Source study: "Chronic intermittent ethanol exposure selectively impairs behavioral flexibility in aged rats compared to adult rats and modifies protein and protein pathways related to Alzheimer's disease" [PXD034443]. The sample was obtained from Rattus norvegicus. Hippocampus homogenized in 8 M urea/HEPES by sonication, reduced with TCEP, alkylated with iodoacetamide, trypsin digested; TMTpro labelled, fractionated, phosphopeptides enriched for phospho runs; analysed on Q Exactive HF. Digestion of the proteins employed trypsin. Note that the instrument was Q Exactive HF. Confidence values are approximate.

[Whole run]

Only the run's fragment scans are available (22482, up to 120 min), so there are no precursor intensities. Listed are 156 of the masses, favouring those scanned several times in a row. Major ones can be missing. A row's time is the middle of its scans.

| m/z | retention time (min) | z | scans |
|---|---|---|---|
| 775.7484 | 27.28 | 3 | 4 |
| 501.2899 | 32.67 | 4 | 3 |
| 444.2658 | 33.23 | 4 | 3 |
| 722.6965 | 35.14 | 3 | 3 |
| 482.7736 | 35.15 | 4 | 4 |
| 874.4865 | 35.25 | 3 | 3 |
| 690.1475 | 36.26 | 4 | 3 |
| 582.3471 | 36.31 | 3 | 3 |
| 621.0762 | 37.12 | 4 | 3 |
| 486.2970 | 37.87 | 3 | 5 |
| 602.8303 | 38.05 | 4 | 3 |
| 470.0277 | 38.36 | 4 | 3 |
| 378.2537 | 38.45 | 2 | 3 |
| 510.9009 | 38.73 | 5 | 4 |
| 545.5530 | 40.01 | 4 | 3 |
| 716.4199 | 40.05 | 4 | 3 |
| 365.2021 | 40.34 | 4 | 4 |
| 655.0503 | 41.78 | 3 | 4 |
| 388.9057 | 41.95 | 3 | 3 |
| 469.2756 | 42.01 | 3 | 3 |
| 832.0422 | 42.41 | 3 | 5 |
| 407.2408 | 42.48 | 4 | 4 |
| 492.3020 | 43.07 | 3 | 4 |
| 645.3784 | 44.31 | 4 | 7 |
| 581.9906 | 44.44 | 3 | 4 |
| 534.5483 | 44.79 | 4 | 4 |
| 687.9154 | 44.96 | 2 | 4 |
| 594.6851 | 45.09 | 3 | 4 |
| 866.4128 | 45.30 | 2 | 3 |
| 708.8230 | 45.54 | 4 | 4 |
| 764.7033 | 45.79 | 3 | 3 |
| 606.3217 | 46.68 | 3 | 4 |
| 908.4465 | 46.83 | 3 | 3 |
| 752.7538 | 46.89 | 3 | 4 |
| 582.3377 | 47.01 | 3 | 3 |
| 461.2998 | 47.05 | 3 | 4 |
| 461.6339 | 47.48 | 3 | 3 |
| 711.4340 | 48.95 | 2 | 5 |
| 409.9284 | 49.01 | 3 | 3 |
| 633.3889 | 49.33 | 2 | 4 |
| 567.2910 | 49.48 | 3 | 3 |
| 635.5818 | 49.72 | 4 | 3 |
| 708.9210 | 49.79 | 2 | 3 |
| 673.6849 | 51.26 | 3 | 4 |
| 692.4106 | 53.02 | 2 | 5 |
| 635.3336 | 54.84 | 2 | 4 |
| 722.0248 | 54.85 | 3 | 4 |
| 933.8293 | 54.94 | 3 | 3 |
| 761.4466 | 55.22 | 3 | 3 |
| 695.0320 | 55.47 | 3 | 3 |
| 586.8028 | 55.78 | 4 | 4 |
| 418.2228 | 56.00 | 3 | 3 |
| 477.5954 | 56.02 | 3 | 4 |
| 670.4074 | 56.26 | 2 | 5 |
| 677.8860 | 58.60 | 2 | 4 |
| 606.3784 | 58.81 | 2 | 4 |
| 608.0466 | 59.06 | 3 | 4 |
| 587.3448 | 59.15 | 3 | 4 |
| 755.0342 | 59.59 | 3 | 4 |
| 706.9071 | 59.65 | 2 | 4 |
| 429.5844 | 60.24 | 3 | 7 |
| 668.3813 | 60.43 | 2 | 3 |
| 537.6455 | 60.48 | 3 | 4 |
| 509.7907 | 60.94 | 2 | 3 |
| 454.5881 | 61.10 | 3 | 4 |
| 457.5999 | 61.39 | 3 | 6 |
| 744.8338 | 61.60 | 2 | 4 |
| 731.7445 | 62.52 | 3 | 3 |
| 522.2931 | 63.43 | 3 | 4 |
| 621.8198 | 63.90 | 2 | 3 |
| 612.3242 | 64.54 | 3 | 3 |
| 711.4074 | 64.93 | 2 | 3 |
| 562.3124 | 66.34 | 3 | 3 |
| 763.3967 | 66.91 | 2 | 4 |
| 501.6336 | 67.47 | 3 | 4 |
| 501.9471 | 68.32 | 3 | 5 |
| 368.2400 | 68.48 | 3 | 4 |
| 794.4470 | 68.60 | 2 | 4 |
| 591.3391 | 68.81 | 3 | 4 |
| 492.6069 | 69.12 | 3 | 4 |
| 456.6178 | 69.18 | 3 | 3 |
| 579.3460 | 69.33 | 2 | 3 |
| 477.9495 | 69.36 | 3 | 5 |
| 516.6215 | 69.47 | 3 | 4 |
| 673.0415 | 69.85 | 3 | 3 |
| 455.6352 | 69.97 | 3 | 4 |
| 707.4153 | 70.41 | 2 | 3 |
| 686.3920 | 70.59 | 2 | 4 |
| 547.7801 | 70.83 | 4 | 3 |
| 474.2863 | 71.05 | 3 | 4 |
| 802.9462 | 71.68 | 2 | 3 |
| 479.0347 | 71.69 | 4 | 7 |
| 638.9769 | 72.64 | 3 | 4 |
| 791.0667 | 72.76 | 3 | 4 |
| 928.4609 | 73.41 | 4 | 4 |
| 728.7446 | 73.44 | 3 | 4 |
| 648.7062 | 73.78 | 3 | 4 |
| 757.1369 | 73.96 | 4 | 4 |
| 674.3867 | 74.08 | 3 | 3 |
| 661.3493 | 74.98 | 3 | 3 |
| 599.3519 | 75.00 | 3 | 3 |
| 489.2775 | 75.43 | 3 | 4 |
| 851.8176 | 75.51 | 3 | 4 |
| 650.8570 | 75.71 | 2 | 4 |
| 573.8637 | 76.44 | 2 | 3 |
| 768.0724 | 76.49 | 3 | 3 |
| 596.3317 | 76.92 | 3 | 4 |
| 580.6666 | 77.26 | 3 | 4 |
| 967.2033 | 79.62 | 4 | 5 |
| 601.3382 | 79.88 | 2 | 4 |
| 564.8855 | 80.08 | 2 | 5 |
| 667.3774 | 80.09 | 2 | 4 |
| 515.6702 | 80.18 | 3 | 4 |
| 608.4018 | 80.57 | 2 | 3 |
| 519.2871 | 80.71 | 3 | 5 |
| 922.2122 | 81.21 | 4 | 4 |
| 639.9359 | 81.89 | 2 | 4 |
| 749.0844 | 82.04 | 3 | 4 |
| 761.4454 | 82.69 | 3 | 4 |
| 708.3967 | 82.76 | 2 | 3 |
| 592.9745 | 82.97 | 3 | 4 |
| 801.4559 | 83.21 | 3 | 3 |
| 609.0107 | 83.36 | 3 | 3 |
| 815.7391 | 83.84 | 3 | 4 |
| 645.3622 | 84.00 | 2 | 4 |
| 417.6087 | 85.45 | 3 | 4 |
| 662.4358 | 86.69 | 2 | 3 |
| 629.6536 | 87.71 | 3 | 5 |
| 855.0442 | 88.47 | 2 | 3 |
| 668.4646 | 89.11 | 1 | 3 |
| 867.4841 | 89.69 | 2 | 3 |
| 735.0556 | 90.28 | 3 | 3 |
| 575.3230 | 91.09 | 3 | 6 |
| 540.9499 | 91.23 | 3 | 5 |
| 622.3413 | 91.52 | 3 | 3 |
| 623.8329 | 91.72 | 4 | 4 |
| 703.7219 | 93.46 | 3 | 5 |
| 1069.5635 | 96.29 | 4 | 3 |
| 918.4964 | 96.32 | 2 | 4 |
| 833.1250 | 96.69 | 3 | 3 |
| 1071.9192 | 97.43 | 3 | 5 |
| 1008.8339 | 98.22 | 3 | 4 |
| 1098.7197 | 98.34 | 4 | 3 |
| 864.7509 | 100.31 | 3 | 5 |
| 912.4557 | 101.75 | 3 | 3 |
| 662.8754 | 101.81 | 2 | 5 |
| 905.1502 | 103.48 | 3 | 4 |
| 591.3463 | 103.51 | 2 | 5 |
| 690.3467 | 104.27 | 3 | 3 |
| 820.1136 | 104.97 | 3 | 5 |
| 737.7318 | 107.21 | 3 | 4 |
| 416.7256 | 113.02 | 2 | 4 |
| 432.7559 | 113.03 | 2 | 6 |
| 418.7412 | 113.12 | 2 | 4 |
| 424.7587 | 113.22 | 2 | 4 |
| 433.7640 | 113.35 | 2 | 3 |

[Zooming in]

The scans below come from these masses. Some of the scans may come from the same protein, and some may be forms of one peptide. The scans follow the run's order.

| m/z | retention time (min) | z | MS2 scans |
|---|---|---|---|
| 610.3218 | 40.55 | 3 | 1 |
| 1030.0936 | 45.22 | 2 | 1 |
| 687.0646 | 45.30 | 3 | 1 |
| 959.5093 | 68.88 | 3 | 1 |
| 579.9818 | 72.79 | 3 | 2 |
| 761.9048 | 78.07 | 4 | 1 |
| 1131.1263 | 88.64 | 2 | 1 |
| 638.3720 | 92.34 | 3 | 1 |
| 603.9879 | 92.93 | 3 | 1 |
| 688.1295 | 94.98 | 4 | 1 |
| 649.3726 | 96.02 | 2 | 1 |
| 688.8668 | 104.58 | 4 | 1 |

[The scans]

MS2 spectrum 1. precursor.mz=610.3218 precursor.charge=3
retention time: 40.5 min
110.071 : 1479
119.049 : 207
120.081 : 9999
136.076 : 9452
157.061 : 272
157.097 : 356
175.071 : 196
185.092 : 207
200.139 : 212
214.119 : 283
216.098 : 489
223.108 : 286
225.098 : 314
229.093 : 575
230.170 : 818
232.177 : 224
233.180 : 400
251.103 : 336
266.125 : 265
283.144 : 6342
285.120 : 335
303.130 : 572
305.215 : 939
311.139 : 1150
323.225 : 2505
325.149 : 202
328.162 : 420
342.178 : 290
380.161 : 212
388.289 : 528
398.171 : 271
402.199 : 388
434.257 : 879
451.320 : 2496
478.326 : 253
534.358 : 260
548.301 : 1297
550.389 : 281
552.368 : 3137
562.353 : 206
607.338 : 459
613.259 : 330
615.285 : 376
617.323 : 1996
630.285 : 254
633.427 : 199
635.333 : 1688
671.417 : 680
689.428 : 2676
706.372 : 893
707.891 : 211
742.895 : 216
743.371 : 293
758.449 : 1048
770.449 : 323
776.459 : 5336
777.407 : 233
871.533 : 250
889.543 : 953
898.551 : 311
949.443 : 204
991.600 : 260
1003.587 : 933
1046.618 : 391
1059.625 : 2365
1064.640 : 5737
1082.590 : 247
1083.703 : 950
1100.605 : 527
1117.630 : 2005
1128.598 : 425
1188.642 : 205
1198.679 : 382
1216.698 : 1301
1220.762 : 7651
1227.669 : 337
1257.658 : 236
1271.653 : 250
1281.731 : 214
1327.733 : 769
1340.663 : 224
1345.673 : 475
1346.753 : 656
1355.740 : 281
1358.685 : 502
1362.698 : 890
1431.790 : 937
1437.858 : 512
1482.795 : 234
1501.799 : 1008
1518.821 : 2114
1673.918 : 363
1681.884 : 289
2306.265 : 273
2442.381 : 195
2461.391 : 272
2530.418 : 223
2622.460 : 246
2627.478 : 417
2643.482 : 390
Hits:
* FYSSQVNNISHTK(tmtpro) - 99%
Fragment ions: 110.071 -> immonium H; 120.081 -> immonium F; 136.076 -> immonium Y; 157.061 -> SS-H2O internal; 175.071 -> SS internal; 214.119 -> VN internal; 216.098 -> SQ internal; 223.108 -> YS-CO internal; 225.098 -> SH internal; 229.093 -> NN internal; 251.103 -> YS internal; 283.144 -> a2; 285.120 -> SSQ-H2O internal; 303.130 -> SSQ internal; 305.215 -> intact tag; 311.139 -> b2; 328.162 -> VNN internal; 342.178 -> QVN internal; 380.161 -> b3-H2O; 398.171 -> b3; 402.199 -> SSQV internal; 451.320 -> y1; 534.358 -> y2-H2O; 552.368 -> y2; 613.259 -> b5; 671.417 -> y3-H2O; 689.428 -> y3; 707.891 -> y10-NH3^2+; 758.449 -> y4-H2O; 776.459 -> y4; 871.533 -> y5-H2O; 889.543 -> y5; 1003.587 -> y6; 1100.605 -> y7-NH3; 1117.630 -> y7; 1198.679 -> y8-H2O; 1216.698 -> y8; 1327.733 -> y9-NH3; 1431.790 -> y10; 1501.799 -> y11-NH3; 1518.821 -> y11; 1681.884 -> y12

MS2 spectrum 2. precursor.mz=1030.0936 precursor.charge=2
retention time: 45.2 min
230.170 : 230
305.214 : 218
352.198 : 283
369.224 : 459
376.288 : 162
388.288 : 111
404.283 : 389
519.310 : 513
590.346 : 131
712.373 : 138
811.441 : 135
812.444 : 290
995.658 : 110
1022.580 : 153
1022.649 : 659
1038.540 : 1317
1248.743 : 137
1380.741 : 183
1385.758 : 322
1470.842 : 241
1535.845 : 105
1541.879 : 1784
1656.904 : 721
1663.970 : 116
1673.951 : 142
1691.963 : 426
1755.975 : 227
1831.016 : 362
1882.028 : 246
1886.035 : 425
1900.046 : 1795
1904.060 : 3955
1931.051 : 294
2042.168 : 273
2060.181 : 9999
Hits:
* (tmtpro)-VDAK(tmtpro)PEVQSQPPR - 90%
Fragment ions: 305.214 -> intact tag; 352.198 -> y3-NH3; 369.224 -> y3; 376.288 -> a1; 404.283 -> b1; 519.310 -> b2; 590.346 -> b3; 712.373 -> y6; 811.441 -> y7; 1022.649 -> b4; 1248.743 -> b6

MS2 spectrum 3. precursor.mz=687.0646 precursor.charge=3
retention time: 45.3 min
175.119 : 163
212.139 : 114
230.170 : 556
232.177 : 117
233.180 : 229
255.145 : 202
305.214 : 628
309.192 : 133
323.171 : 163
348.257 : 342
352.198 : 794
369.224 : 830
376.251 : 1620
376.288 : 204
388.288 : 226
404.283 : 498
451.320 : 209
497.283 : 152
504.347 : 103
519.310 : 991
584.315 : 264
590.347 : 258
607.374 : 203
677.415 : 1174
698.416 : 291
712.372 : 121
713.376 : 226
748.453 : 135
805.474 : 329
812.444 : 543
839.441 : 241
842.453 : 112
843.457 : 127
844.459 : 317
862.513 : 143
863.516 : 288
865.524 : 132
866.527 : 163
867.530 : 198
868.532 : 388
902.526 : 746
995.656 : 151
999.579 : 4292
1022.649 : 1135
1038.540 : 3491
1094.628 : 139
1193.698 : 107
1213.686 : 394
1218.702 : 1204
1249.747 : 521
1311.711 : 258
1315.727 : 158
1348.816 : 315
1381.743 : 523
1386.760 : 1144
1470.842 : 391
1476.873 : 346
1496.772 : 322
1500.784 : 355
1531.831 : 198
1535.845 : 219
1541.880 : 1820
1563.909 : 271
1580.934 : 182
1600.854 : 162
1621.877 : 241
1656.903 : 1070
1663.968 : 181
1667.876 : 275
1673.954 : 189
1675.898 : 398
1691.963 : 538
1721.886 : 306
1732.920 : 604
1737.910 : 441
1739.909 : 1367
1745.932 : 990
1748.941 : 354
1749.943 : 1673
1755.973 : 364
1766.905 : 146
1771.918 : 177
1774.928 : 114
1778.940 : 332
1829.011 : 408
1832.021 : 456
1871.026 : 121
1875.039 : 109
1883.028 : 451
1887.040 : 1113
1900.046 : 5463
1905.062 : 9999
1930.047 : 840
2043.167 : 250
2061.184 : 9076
Same neutral mass as scan 2, in a different charge state and at about the same time. Shared peaks include scan 2's b1, b2, b3, b4, y3 and y6.
Hits:
* (tmtpro)-VDAK(tmtpro)PEVQSQPPR - 90%
Fragment ions: 175.119 -> y1; 255.145 -> y2-NH3; 305.214 -> intact tag; 352.198 -> y3-NH3; 369.224 -> y3; 376.288 -> a1; 404.283 -> b1; 497.283 -> y4; 519.310 -> b2; 584.315 -> y5; 590.347 -> b3; 712.372 -> y6; 1022.649 -> b4

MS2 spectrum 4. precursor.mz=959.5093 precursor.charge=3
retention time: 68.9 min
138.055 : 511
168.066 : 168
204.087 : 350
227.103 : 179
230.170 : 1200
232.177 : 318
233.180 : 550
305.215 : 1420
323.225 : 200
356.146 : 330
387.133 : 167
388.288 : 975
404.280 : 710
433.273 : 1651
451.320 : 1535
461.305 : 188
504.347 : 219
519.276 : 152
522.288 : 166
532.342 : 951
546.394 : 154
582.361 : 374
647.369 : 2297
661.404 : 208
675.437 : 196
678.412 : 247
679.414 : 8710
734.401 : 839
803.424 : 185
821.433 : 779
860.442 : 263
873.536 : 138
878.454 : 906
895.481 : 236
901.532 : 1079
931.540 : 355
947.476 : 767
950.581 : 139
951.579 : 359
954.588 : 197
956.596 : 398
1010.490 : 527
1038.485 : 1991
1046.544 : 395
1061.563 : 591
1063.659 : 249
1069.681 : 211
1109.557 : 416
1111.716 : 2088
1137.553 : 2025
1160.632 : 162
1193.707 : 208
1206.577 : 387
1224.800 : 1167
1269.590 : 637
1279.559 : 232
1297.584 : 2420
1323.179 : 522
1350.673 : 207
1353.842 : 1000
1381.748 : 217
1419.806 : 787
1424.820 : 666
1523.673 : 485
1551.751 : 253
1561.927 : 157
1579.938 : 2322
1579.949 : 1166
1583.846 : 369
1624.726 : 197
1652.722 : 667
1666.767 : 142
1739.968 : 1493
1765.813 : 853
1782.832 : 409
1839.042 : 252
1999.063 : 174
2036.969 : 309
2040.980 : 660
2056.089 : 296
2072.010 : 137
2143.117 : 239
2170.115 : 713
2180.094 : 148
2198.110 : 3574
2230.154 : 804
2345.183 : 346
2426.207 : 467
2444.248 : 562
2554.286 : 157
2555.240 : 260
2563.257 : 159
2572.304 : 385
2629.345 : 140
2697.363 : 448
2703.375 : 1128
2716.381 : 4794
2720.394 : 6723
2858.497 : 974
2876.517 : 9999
Hits:
* (tmtpro)-QVDSSGC(cam)VC(cam)PEELK(tmtpro)PMK(tmtpro) - 99%
Fragment ions: 227.103 -> PE internal; 305.215 -> intact tag; 356.146 -> PEE internal; 387.133 -> C(cam)PE internal; 433.273 -> b1; 451.320 -> y1; 504.347 -> a2; 532.342 -> b2; 546.394 -> LK(tmtpro) internal; 582.361 -> y2; 647.369 -> b3; 661.404 -> y3-H2O; 675.437 -> ELK(tmtpro) internal; 679.414 -> y3; 734.401 -> b4; 803.424 -> b5-H2O; 821.433 -> b5; 860.442 -> b6-H2O; 878.454 -> b6; 901.532 -> PEELK(tmtpro) internal; 1010.490 -> a7; 1038.485 -> b7; 1109.557 -> a8; 1111.716 -> y4; 1137.553 -> b8; 1224.800 -> y5; 1269.590 -> a9; 1297.584 -> b9; 1353.842 -> y6; 1523.673 -> b11; 1561.927 -> y8-H2O; 1579.938 -> y8; 1624.726 -> a12; 1652.722 -> b12; 1739.968 -> y9; 1765.813 -> b13; 1839.042 -> y10; 1999.063 -> y11; 2056.089 -> y12; 2143.117 -> y13; 2170.115 -> a14; 2180.094 -> b14-H2O; 2198.110 -> b14; 2230.154 -> y14; 2345.183 -> y15; 2426.207 -> b16; 2444.248 -> y16; 2876.517 -> precursor

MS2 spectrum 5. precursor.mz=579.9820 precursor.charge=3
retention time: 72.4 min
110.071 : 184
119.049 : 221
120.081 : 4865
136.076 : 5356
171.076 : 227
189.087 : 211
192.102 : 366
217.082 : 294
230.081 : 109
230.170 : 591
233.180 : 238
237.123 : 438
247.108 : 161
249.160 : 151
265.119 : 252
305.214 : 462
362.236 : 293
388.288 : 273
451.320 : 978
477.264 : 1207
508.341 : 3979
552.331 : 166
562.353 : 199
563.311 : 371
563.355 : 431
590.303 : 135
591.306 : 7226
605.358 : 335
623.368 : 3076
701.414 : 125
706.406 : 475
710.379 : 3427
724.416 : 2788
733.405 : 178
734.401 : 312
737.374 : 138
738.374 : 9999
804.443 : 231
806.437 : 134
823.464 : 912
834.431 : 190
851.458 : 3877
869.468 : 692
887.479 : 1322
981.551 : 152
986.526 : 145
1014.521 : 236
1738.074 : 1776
Hits:
* (tmtpro)-GDNFLYTN(deam)GK(tmtpro) - 99%
Fragment ions: 120.081 -> immonium F; 136.076 -> immonium Y; 189.087 -> TN(deam)-CO internal; 217.082 -> TN(deam) internal; 237.123 -> YT-CO internal; 247.108 -> YT-H2O internal; 265.119 -> YT internal; 305.214 -> intact tag; 362.236 -> b1; 451.320 -> y1; 477.264 -> b2; 508.341 -> y2; 563.311 -> a3; 591.306 -> b3; 605.358 -> y3-H2O; 623.368 -> y3; 706.406 -> y4-H2O; 710.379 -> a4; 724.416 -> y4; 738.374 -> b4; 823.464 -> a5; 834.431 -> b5-NH3; 851.458 -> b5; 869.468 -> y5-H2O; 887.479 -> y5; 986.526 -> a6; 1014.521 -> b6

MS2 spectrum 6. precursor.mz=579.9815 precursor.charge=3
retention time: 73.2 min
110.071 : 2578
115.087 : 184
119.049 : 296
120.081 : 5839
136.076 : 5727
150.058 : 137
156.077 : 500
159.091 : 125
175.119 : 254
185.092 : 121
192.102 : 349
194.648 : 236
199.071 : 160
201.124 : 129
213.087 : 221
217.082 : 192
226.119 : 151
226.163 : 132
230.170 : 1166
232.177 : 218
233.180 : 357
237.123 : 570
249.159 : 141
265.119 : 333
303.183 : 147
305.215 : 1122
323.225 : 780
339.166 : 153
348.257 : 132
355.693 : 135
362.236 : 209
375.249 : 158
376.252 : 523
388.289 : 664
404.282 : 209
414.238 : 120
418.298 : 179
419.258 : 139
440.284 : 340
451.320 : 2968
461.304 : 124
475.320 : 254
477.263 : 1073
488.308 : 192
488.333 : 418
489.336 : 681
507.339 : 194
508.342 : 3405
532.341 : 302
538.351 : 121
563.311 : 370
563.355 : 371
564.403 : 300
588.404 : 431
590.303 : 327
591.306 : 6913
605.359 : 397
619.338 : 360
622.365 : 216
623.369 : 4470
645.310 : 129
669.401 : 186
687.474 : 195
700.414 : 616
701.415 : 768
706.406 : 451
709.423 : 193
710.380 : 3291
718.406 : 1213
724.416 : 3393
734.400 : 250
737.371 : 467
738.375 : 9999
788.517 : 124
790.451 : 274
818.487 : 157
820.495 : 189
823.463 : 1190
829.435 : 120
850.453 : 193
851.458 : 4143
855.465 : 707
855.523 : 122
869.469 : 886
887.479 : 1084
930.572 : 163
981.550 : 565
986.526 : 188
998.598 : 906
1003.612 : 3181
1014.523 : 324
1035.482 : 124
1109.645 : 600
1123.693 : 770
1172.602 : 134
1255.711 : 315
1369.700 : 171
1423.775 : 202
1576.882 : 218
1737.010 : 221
The same precursor as scan 5. Recurring here: scan 5's b4, b5, b6, y1, y2, y3, y4 and y5.
Hits:
* (tmtpro)-GDNFLYTN(deam)GK(tmtpro) - 99%
Fragment ions: 120.081 -> immonium F; 136.076 -> immonium Y; 199.071 -> TN(deam)-H2O internal; 217.082 -> TN(deam) internal; 226.163 -> y1^2+; 237.123 -> YT-CO internal; 265.119 -> YT internal; 305.215 -> intact tag; 362.236 -> b1; 451.320 -> y1; 477.263 -> b2; 508.342 -> y2; 563.311 -> a3; 591.306 -> b3; 605.359 -> y3-H2O; 623.369 -> y3; 706.406 -> y4-H2O; 710.380 -> a4; 724.416 -> y4; 738.375 -> b4; 823.463 -> a5; 851.458 -> b5; 869.469 -> y5-H2O; 887.479 -> y5; 986.526 -> a6; 1014.523 -> b6

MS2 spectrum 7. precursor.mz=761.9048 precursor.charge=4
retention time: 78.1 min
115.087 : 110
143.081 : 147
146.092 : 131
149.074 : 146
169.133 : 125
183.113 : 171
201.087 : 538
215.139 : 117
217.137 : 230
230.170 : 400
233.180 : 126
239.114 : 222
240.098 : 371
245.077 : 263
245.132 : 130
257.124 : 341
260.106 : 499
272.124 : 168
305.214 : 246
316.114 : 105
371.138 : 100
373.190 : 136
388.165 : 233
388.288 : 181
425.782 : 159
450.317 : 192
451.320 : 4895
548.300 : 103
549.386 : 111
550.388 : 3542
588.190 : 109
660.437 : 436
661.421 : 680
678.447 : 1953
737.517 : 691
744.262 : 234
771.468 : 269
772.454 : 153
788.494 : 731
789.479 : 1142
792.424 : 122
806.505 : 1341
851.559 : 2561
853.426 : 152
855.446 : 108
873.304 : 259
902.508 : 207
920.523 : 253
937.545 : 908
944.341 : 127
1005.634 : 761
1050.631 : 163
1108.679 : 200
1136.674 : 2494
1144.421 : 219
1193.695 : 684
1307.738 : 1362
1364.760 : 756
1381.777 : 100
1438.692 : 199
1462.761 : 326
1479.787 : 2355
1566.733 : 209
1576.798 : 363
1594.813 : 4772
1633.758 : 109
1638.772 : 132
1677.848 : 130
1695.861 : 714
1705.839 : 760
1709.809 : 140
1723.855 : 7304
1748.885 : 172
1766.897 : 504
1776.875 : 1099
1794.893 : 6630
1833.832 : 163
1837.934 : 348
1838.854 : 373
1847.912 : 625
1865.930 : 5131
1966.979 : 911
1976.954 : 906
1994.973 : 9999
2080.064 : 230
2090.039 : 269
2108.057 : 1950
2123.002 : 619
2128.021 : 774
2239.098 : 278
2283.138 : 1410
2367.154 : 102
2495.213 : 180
Hits:
* (tmtpro)-K(tmtpro)NPGMGNGDDEAAELMQQVK(tmtpro) - 99%
Fragment ions: 115.087 -> AA-CO internal; 143.081 -> AA internal; 201.087 -> EA internal; 217.137 -> LM-CO internal; 245.077 -> DE internal; 245.132 -> LM internal; 257.124 -> QQ internal; 260.106 -> MQ internal; 272.124 -> EAA internal; 305.214 -> intact tag; 316.114 -> DEA internal; 373.190 -> LMQ internal; 388.165 -> MQQ internal; 451.320 -> y1; 550.388 -> y2; 660.437 -> y3-H2O; 661.421 -> y3-NH3; 678.447 -> y3; 737.517 -> b1; 788.494 -> y4-H2O; 789.479 -> y4-NH3; 806.505 -> y4; 851.559 -> b2; 853.426 -> b11-H2O^2+; 920.523 -> y5-NH3; 937.545 -> y5; 1005.634 -> b4; 1050.631 -> y6; 1108.679 -> a5; 1136.674 -> b5; 1193.695 -> b6; 1307.738 -> b7; 1364.760 -> b8; 1462.761 -> b9-NH3; 1479.787 -> b9; 1576.798 -> b10-H2O; 1594.813 -> b10; 1695.861 -> a11; 1705.839 -> b11-H2O; 1723.855 -> b11; 1766.897 -> a12; 1776.875 -> b12-H2O; 1794.893 -> b12; 1837.934 -> a13; 1847.912 -> b13-H2O; 1865.930 -> b13; 1966.979 -> a14; 1976.954 -> b14-H2O; 1994.973 -> b14; 2080.064 -> a15; 2090.039 -> b15-H2O; 2108.057 -> b15; 2239.098 -> b16; 2367.154 -> b17; 2495.213 -> b18

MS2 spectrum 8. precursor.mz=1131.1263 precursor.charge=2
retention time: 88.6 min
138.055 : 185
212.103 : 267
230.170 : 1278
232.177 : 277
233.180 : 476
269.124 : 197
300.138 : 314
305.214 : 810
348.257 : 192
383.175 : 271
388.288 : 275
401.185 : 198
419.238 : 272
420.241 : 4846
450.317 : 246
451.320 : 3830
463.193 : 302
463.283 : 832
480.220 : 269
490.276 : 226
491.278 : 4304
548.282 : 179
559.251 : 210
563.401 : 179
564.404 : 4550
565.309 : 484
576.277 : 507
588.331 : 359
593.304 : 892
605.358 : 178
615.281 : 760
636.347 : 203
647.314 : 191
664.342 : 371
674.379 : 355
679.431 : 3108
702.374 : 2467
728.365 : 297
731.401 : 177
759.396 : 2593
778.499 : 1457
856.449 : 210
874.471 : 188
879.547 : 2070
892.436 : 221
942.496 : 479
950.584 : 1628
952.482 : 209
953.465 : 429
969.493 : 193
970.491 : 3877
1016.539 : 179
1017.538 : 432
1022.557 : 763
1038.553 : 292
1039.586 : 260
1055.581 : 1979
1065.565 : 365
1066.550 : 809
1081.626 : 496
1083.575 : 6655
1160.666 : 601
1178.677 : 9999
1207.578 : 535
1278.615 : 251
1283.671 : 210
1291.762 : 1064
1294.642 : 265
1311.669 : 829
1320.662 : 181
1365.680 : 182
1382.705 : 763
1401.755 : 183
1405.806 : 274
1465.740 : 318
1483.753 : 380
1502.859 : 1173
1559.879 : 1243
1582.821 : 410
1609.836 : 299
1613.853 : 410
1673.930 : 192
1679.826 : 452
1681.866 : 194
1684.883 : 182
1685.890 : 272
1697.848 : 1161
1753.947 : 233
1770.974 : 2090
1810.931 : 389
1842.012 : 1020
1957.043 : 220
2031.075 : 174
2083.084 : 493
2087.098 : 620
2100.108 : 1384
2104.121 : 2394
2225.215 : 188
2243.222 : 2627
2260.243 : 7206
Hits:
* (tmtpro)-DAPNGPNLPMATVDIK(tmtpro) - 99%
Fragment ions: 212.103 -> PN internal; 269.124 -> PNG internal; 300.138 -> PMA internal; 305.214 -> intact tag; 401.185 -> PMAT internal; 420.241 -> b1; 451.320 -> y1; 463.283 -> a2; 480.220 -> PNGPN internal; 491.278 -> b2; 564.404 -> y2; 588.331 -> b3; 593.304 -> PNGPNL internal; 615.281 -> PMATVD internal; 674.379 -> a4; 679.431 -> y3; 702.374 -> b4; 731.401 -> a5; 759.396 -> b5; 778.499 -> y4; 856.449 -> b6; 879.547 -> y5; 942.496 -> a7; 950.584 -> y6; 952.482 -> b7-H2O; 953.465 -> b7-NH3; 970.491 -> b7; 1055.581 -> a8; 1065.565 -> b8-H2O; 1066.550 -> b8-NH3; 1081.626 -> y7; 1083.575 -> b8; 1160.666 -> y8-H2O; 1178.677 -> y8; 1283.671 -> a10; 1291.762 -> y9; 1294.642 -> b10-NH3; 1311.669 -> b10; 1365.680 -> b11-NH3; 1382.705 -> b11; 1405.806 -> y10; 1465.740 -> b12-H2O; 1483.753 -> b12; 1502.859 -> y11; 1559.879 -> y12; 1582.821 -> b13; 1673.930 -> y13; 1679.826 -> b14-H2O; 1697.848 -> b14; 1753.947 -> y14-NH3; 1770.974 -> y14; 1810.931 -> b15; 1842.012 -> y15

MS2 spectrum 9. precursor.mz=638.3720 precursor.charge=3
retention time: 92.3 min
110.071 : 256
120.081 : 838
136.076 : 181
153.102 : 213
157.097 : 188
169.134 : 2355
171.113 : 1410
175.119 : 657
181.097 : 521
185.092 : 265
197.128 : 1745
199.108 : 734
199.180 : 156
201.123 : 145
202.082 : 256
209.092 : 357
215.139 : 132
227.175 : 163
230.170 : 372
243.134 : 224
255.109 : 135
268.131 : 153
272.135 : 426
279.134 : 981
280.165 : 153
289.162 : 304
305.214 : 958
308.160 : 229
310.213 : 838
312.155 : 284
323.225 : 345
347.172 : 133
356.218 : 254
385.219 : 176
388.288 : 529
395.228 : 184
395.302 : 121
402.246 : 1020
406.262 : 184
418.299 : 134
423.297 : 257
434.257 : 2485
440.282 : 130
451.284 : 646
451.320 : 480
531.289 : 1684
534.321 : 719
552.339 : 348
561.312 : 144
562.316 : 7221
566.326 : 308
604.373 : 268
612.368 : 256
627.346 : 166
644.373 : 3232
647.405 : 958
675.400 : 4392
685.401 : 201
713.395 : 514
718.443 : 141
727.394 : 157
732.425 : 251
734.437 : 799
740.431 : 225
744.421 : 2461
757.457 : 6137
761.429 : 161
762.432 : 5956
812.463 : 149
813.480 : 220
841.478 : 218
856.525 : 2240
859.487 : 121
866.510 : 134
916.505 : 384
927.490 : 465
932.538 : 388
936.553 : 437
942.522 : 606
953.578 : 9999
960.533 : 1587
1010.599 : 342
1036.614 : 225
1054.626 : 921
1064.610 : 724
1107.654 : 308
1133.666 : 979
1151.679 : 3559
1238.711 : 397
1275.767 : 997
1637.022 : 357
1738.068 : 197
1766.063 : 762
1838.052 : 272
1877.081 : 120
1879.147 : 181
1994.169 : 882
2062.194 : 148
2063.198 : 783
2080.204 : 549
Hits:
* (tmtpro)-EQLSPTPVLLEINR - 99%
Fragment ions: 157.097 -> SP-CO internal; 169.134 -> PV-CO internal; 171.113 -> PT-CO internal; 175.119 -> y1; 181.097 -> PT-H2O internal; 185.092 -> SP internal; 197.128 -> PV internal; 199.108 -> PT internal; 199.180 -> LL-CO internal; 201.123 -> LS internal; 215.139 -> LE-CO internal; 227.175 -> LL internal; 243.134 -> LE internal; 272.135 -> y2-NH3; 289.162 -> y2; 305.214 -> intact tag; 310.213 -> PVL internal; 356.218 -> LLE internal; 385.219 -> y3-NH3; 395.228 -> PTPV internal; 402.246 -> y3; 406.262 -> a1; 423.297 -> PVLL internal; 434.257 -> b1; 531.289 -> y4; 534.321 -> a2; 552.339 -> PVLLE internal; 562.316 -> b2; 627.346 -> y5-NH3; 644.373 -> y5; 647.405 -> a3; 675.400 -> b3; 734.437 -> a4; 740.431 -> y13^2+; 744.421 -> b4-H2O; 757.457 -> y6; 762.432 -> b4; 841.478 -> b5-H2O; 856.525 -> y7; 859.487 -> b5; 932.538 -> a6; 936.553 -> y8-NH3; 942.522 -> b6-H2O; 953.578 -> y8; 960.533 -> b6; 1036.614 -> y9-H2O; 1054.626 -> y9; 1133.666 -> y10-H2O; 1151.679 -> y10; 1238.711 -> y11

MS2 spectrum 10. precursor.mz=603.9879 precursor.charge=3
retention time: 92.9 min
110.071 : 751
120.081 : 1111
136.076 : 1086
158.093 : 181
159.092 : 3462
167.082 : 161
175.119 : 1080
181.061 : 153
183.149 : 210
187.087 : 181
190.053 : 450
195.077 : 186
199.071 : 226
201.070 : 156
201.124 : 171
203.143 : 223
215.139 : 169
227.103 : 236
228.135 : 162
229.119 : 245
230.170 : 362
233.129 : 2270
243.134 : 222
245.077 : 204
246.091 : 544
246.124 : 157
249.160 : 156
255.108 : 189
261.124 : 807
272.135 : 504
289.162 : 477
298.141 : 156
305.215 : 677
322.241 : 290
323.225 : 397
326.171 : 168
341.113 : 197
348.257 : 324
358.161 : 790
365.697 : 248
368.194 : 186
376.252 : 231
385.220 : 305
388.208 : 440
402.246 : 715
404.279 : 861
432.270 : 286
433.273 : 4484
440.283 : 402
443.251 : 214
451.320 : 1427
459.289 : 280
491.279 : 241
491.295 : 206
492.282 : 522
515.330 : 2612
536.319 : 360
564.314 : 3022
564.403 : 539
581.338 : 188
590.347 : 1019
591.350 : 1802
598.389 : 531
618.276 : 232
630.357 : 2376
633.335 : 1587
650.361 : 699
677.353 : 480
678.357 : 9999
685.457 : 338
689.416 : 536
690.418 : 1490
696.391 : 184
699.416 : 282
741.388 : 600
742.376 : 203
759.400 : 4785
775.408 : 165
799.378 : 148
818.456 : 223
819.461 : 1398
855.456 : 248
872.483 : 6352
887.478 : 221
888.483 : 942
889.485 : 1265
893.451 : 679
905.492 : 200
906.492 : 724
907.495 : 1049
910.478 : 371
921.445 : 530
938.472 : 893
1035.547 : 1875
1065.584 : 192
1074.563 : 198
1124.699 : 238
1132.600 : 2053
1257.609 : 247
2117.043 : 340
Hits:
* (tmtpro)-QMNPYIEDILNR - 99%
Fragment ions: 136.076 -> immonium Y; 158.093 -> y1-NH3; 175.119 -> y1; 201.124 -> DI-CO internal; 215.139 -> IE-CO internal; 228.135 -> LN internal; 229.119 -> DI internal; 233.129 -> PY-CO internal; 243.134 -> IE internal; 245.077 -> ED internal; 246.091 -> MN internal; 261.124 -> PY internal; 272.135 -> y2-NH3; 289.162 -> y2; 305.215 -> intact tag; 358.161 -> IED internal; 385.220 -> y3-NH3; 402.246 -> y3; 433.273 -> b1; 515.330 -> y4; 536.319 -> a2; 564.314 -> b2; 618.276 -> PYIED internal; 630.357 -> y5; 650.361 -> a3; 678.357 -> b3; 741.388 -> y6-H2O; 742.376 -> y6-NH3; 759.400 -> y6; 775.408 -> b4; 855.456 -> y7-NH3; 872.483 -> y7; 910.478 -> a5; 921.445 -> b5-NH3; 938.472 -> b5; 1035.547 -> y8; 1132.600 -> y9

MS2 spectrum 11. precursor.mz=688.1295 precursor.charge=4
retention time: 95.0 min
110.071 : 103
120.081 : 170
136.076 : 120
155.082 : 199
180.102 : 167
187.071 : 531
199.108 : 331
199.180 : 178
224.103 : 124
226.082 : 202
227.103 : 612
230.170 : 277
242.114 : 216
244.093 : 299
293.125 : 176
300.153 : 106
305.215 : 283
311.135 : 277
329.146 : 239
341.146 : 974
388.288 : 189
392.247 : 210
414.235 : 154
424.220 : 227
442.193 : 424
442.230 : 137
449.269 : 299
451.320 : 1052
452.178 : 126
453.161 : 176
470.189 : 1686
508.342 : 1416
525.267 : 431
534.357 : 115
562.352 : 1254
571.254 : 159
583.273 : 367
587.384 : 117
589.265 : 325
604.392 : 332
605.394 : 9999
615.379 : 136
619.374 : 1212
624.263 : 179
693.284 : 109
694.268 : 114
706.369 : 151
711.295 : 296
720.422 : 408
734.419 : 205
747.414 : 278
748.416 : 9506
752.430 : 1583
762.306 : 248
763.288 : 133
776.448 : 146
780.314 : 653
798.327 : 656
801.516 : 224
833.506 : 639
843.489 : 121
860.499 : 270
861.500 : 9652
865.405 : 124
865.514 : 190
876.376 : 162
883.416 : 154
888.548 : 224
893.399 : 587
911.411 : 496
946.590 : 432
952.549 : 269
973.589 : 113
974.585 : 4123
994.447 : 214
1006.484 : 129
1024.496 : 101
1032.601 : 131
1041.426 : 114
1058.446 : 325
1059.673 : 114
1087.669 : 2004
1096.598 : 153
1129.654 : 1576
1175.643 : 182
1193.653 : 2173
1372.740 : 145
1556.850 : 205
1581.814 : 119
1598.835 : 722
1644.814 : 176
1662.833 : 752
Hits:
* (tmtpro)-SGLGELILPENEPGSSIM(ox)PGK(tmtpro) - 99%
Fragment ions: 155.082 -> PG internal; 187.071 -> GE internal; 199.108 -> PE-CO internal; 224.103 -> PGS-H2O internal; 226.082 -> EN-H2O internal; 227.103 -> PE internal; 242.114 -> PGS internal; 244.093 -> EN internal; 300.153 -> LGE internal; 305.215 -> intact tag; 329.146 -> PGSS internal; 341.146 -> PEN internal; 392.247 -> b1; 442.230 -> PGSSI internal; 449.269 -> b2; 451.320 -> y1; 470.189 -> PENE internal; 508.342 -> y2; 534.357 -> a3; 562.352 -> b3; 587.384 -> y3-H2O; 589.265 -> PGSSIM(ox) internal; 605.394 -> y3; 619.374 -> b4; 624.263 -> PENEPG internal; 720.422 -> a5; 734.419 -> y4-H2O; 748.416 -> b5; 752.430 -> y4; 801.516 -> y5-CH4SO; 833.506 -> a6; 843.489 -> b6-H2O; 861.500 -> b6; 865.514 -> y5; 888.548 -> y6-CH4SO; 946.590 -> a7; 952.549 -> y6; 974.585 -> b7; 1032.601 -> y8-CH4SO; 1059.673 -> a8; 1087.669 -> b8; 1096.598 -> y8; 1129.654 -> y9-CH4SO; 1175.643 -> y9-H2O; 1193.653 -> y9; 1372.740 -> y11-CH4SO; 1556.850 -> b12; 1598.835 -> y13-CH4SO; 1644.814 -> y13-H2O; 1662.833 -> y13

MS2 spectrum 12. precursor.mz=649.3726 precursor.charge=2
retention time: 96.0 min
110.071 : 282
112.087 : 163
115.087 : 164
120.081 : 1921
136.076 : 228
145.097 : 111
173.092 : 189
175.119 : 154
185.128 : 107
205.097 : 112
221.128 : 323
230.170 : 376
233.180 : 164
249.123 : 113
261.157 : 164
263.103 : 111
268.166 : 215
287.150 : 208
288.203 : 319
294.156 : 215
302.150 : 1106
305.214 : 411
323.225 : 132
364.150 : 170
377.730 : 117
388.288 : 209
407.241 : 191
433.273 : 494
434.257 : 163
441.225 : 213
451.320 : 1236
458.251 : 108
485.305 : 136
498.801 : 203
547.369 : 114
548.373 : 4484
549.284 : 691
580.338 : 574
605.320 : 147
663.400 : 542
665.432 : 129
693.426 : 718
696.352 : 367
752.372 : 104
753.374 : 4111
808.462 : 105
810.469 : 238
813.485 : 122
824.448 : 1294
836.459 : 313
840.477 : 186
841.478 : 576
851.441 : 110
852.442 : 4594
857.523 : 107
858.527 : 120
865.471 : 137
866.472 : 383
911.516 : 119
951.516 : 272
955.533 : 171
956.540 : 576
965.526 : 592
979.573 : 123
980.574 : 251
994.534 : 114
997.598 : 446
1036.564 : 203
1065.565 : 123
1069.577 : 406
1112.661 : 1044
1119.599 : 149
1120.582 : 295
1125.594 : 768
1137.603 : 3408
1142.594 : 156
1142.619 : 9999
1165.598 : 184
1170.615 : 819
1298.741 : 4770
Hits:
* (tmtpro)-AFGLFPWR - 30%
Fragment ions: 112.087 -> immonium R-NH3; 120.081 -> immonium F; 175.119 -> y1; 305.214 -> intact tag; 441.225 -> y3-NH3; 458.251 -> y3; 580.338 -> b3; 605.320 -> y4; 665.432 -> a4; 693.426 -> b4

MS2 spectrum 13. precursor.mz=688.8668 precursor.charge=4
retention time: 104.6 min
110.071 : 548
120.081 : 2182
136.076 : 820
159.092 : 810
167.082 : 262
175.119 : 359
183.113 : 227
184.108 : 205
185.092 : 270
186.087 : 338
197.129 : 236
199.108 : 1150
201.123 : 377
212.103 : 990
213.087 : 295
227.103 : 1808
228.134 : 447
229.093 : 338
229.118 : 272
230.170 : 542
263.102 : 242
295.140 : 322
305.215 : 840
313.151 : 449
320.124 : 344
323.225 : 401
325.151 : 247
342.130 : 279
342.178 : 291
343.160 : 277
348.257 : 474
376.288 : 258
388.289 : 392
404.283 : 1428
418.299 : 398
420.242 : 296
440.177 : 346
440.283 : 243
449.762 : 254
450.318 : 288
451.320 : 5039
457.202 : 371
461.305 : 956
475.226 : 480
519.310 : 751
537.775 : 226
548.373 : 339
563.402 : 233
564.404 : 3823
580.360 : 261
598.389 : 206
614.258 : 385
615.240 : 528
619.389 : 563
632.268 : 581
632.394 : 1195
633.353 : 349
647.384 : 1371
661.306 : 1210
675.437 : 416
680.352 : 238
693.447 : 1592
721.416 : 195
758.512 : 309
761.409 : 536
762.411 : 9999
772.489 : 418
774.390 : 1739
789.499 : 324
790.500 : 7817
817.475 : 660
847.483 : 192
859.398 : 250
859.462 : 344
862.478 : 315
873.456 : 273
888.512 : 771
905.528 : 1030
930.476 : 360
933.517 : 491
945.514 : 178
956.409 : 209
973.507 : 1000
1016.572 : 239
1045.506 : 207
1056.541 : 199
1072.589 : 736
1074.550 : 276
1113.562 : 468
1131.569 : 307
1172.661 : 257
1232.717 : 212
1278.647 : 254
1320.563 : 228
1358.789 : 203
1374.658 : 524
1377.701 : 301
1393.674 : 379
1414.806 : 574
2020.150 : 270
Hits:
* (tmtpro)-VGWDPNTGFDLNNLDPELK(tmtpro) - 99%
Fragment ions: 120.081 -> immonium F; 159.092 -> immonium W; 184.108 -> PN-CO internal; 185.092 -> DP-CO internal; 199.108 -> PE-CO internal; 201.123 -> DL-CO internal; 212.103 -> PN internal; 213.087 -> DP internal; 227.103 -> PE internal; 228.134 -> LN internal; 229.093 -> NN internal; 229.118 -> DL internal; 263.102 -> FD internal; 295.140 -> PNT-H2O internal; 305.215 -> intact tag; 313.151 -> PNT internal; 320.124 -> GFD internal; 342.130 -> DPE internal; 342.178 -> LNN internal; 343.160 -> DLN internal; 376.288 -> a1; 404.283 -> b1; 451.320 -> y1; 457.202 -> DLNN internal; 461.305 -> b2; 564.404 -> y2; 619.389 -> a3; 632.268 -> PNTGFD internal; 647.384 -> b3; 675.437 -> y3-H2O; 693.447 -> y3; 762.411 -> b4; 772.489 -> y4-H2O; 790.500 -> y4; 859.462 -> b5; 905.528 -> y5; 945.514 -> a6; 973.507 -> b6; 1056.541 -> b7-H2O; 1074.550 -> b7; 1113.562 -> b8-H2O; 1131.569 -> b8; 1278.647 -> b9; 1393.674 -> b10

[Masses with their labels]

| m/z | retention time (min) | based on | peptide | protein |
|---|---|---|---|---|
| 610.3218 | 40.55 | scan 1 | FYSSQVNNISHTK(tmtpro) | Wasl |
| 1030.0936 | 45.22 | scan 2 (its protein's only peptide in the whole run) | (tmtpro)-VDAK(tmtpro)PEVQSQPPR | G3bp2 (rests on one peptide) |
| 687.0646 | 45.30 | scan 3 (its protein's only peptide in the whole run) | (tmtpro)-VDAK(tmtpro)PEVQSQPPR | G3bp2 (rests on one peptide) |
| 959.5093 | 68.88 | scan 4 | (tmtpro)-QVDSSGC(cam)VC(cam)PEELK(tmtpro)PMK(tmtpro) | Astn2 |
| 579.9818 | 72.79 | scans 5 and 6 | (tmtpro)-GDNFLYTN(deam)GK(tmtpro) | Wdr1 |
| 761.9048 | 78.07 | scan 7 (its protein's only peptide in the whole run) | (tmtpro)-K(tmtpro)NPGMGNGDDEAAELMQQVK(tmtpro) | Mapre1 (rests on one peptide) |
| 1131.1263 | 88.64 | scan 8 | (tmtpro)-DAPNGPNLPMATVDIK(tmtpro) | Wasl |
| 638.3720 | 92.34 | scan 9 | (tmtpro)-EQLSPTPVLLEINR | Astn2 |
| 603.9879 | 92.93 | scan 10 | (tmtpro)-QMNPYIEDILNR | Xpot |
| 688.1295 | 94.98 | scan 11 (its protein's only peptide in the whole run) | (tmtpro)-SGLGELILPENEPGSSIM(ox)PGK(tmtpro) | Fh (rests on one peptide) |
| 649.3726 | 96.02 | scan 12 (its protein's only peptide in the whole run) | (tmtpro)-AFGLFPWR (only a guess) | Ccdc162, if the peptide is right (rests on one peptide) |
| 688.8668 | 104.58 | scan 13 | (tmtpro)-VGWDPNTGFDLNNLDPELK(tmtpro) | Wasl |

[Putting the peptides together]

- Scans 1, 8 and 13: 3 peptides of Actin nucleation-promoting factor WASL (Wasl, O08816). These scans cover residues 147-162, 171-183 and 212-230 of its 501 residues.
- Scans 4 and 9: 2 peptides of Astrotactin-2 (Astn2, A0A096MK06). These scans cover residues 688-704 and 1011-1024 of its 1354 residues.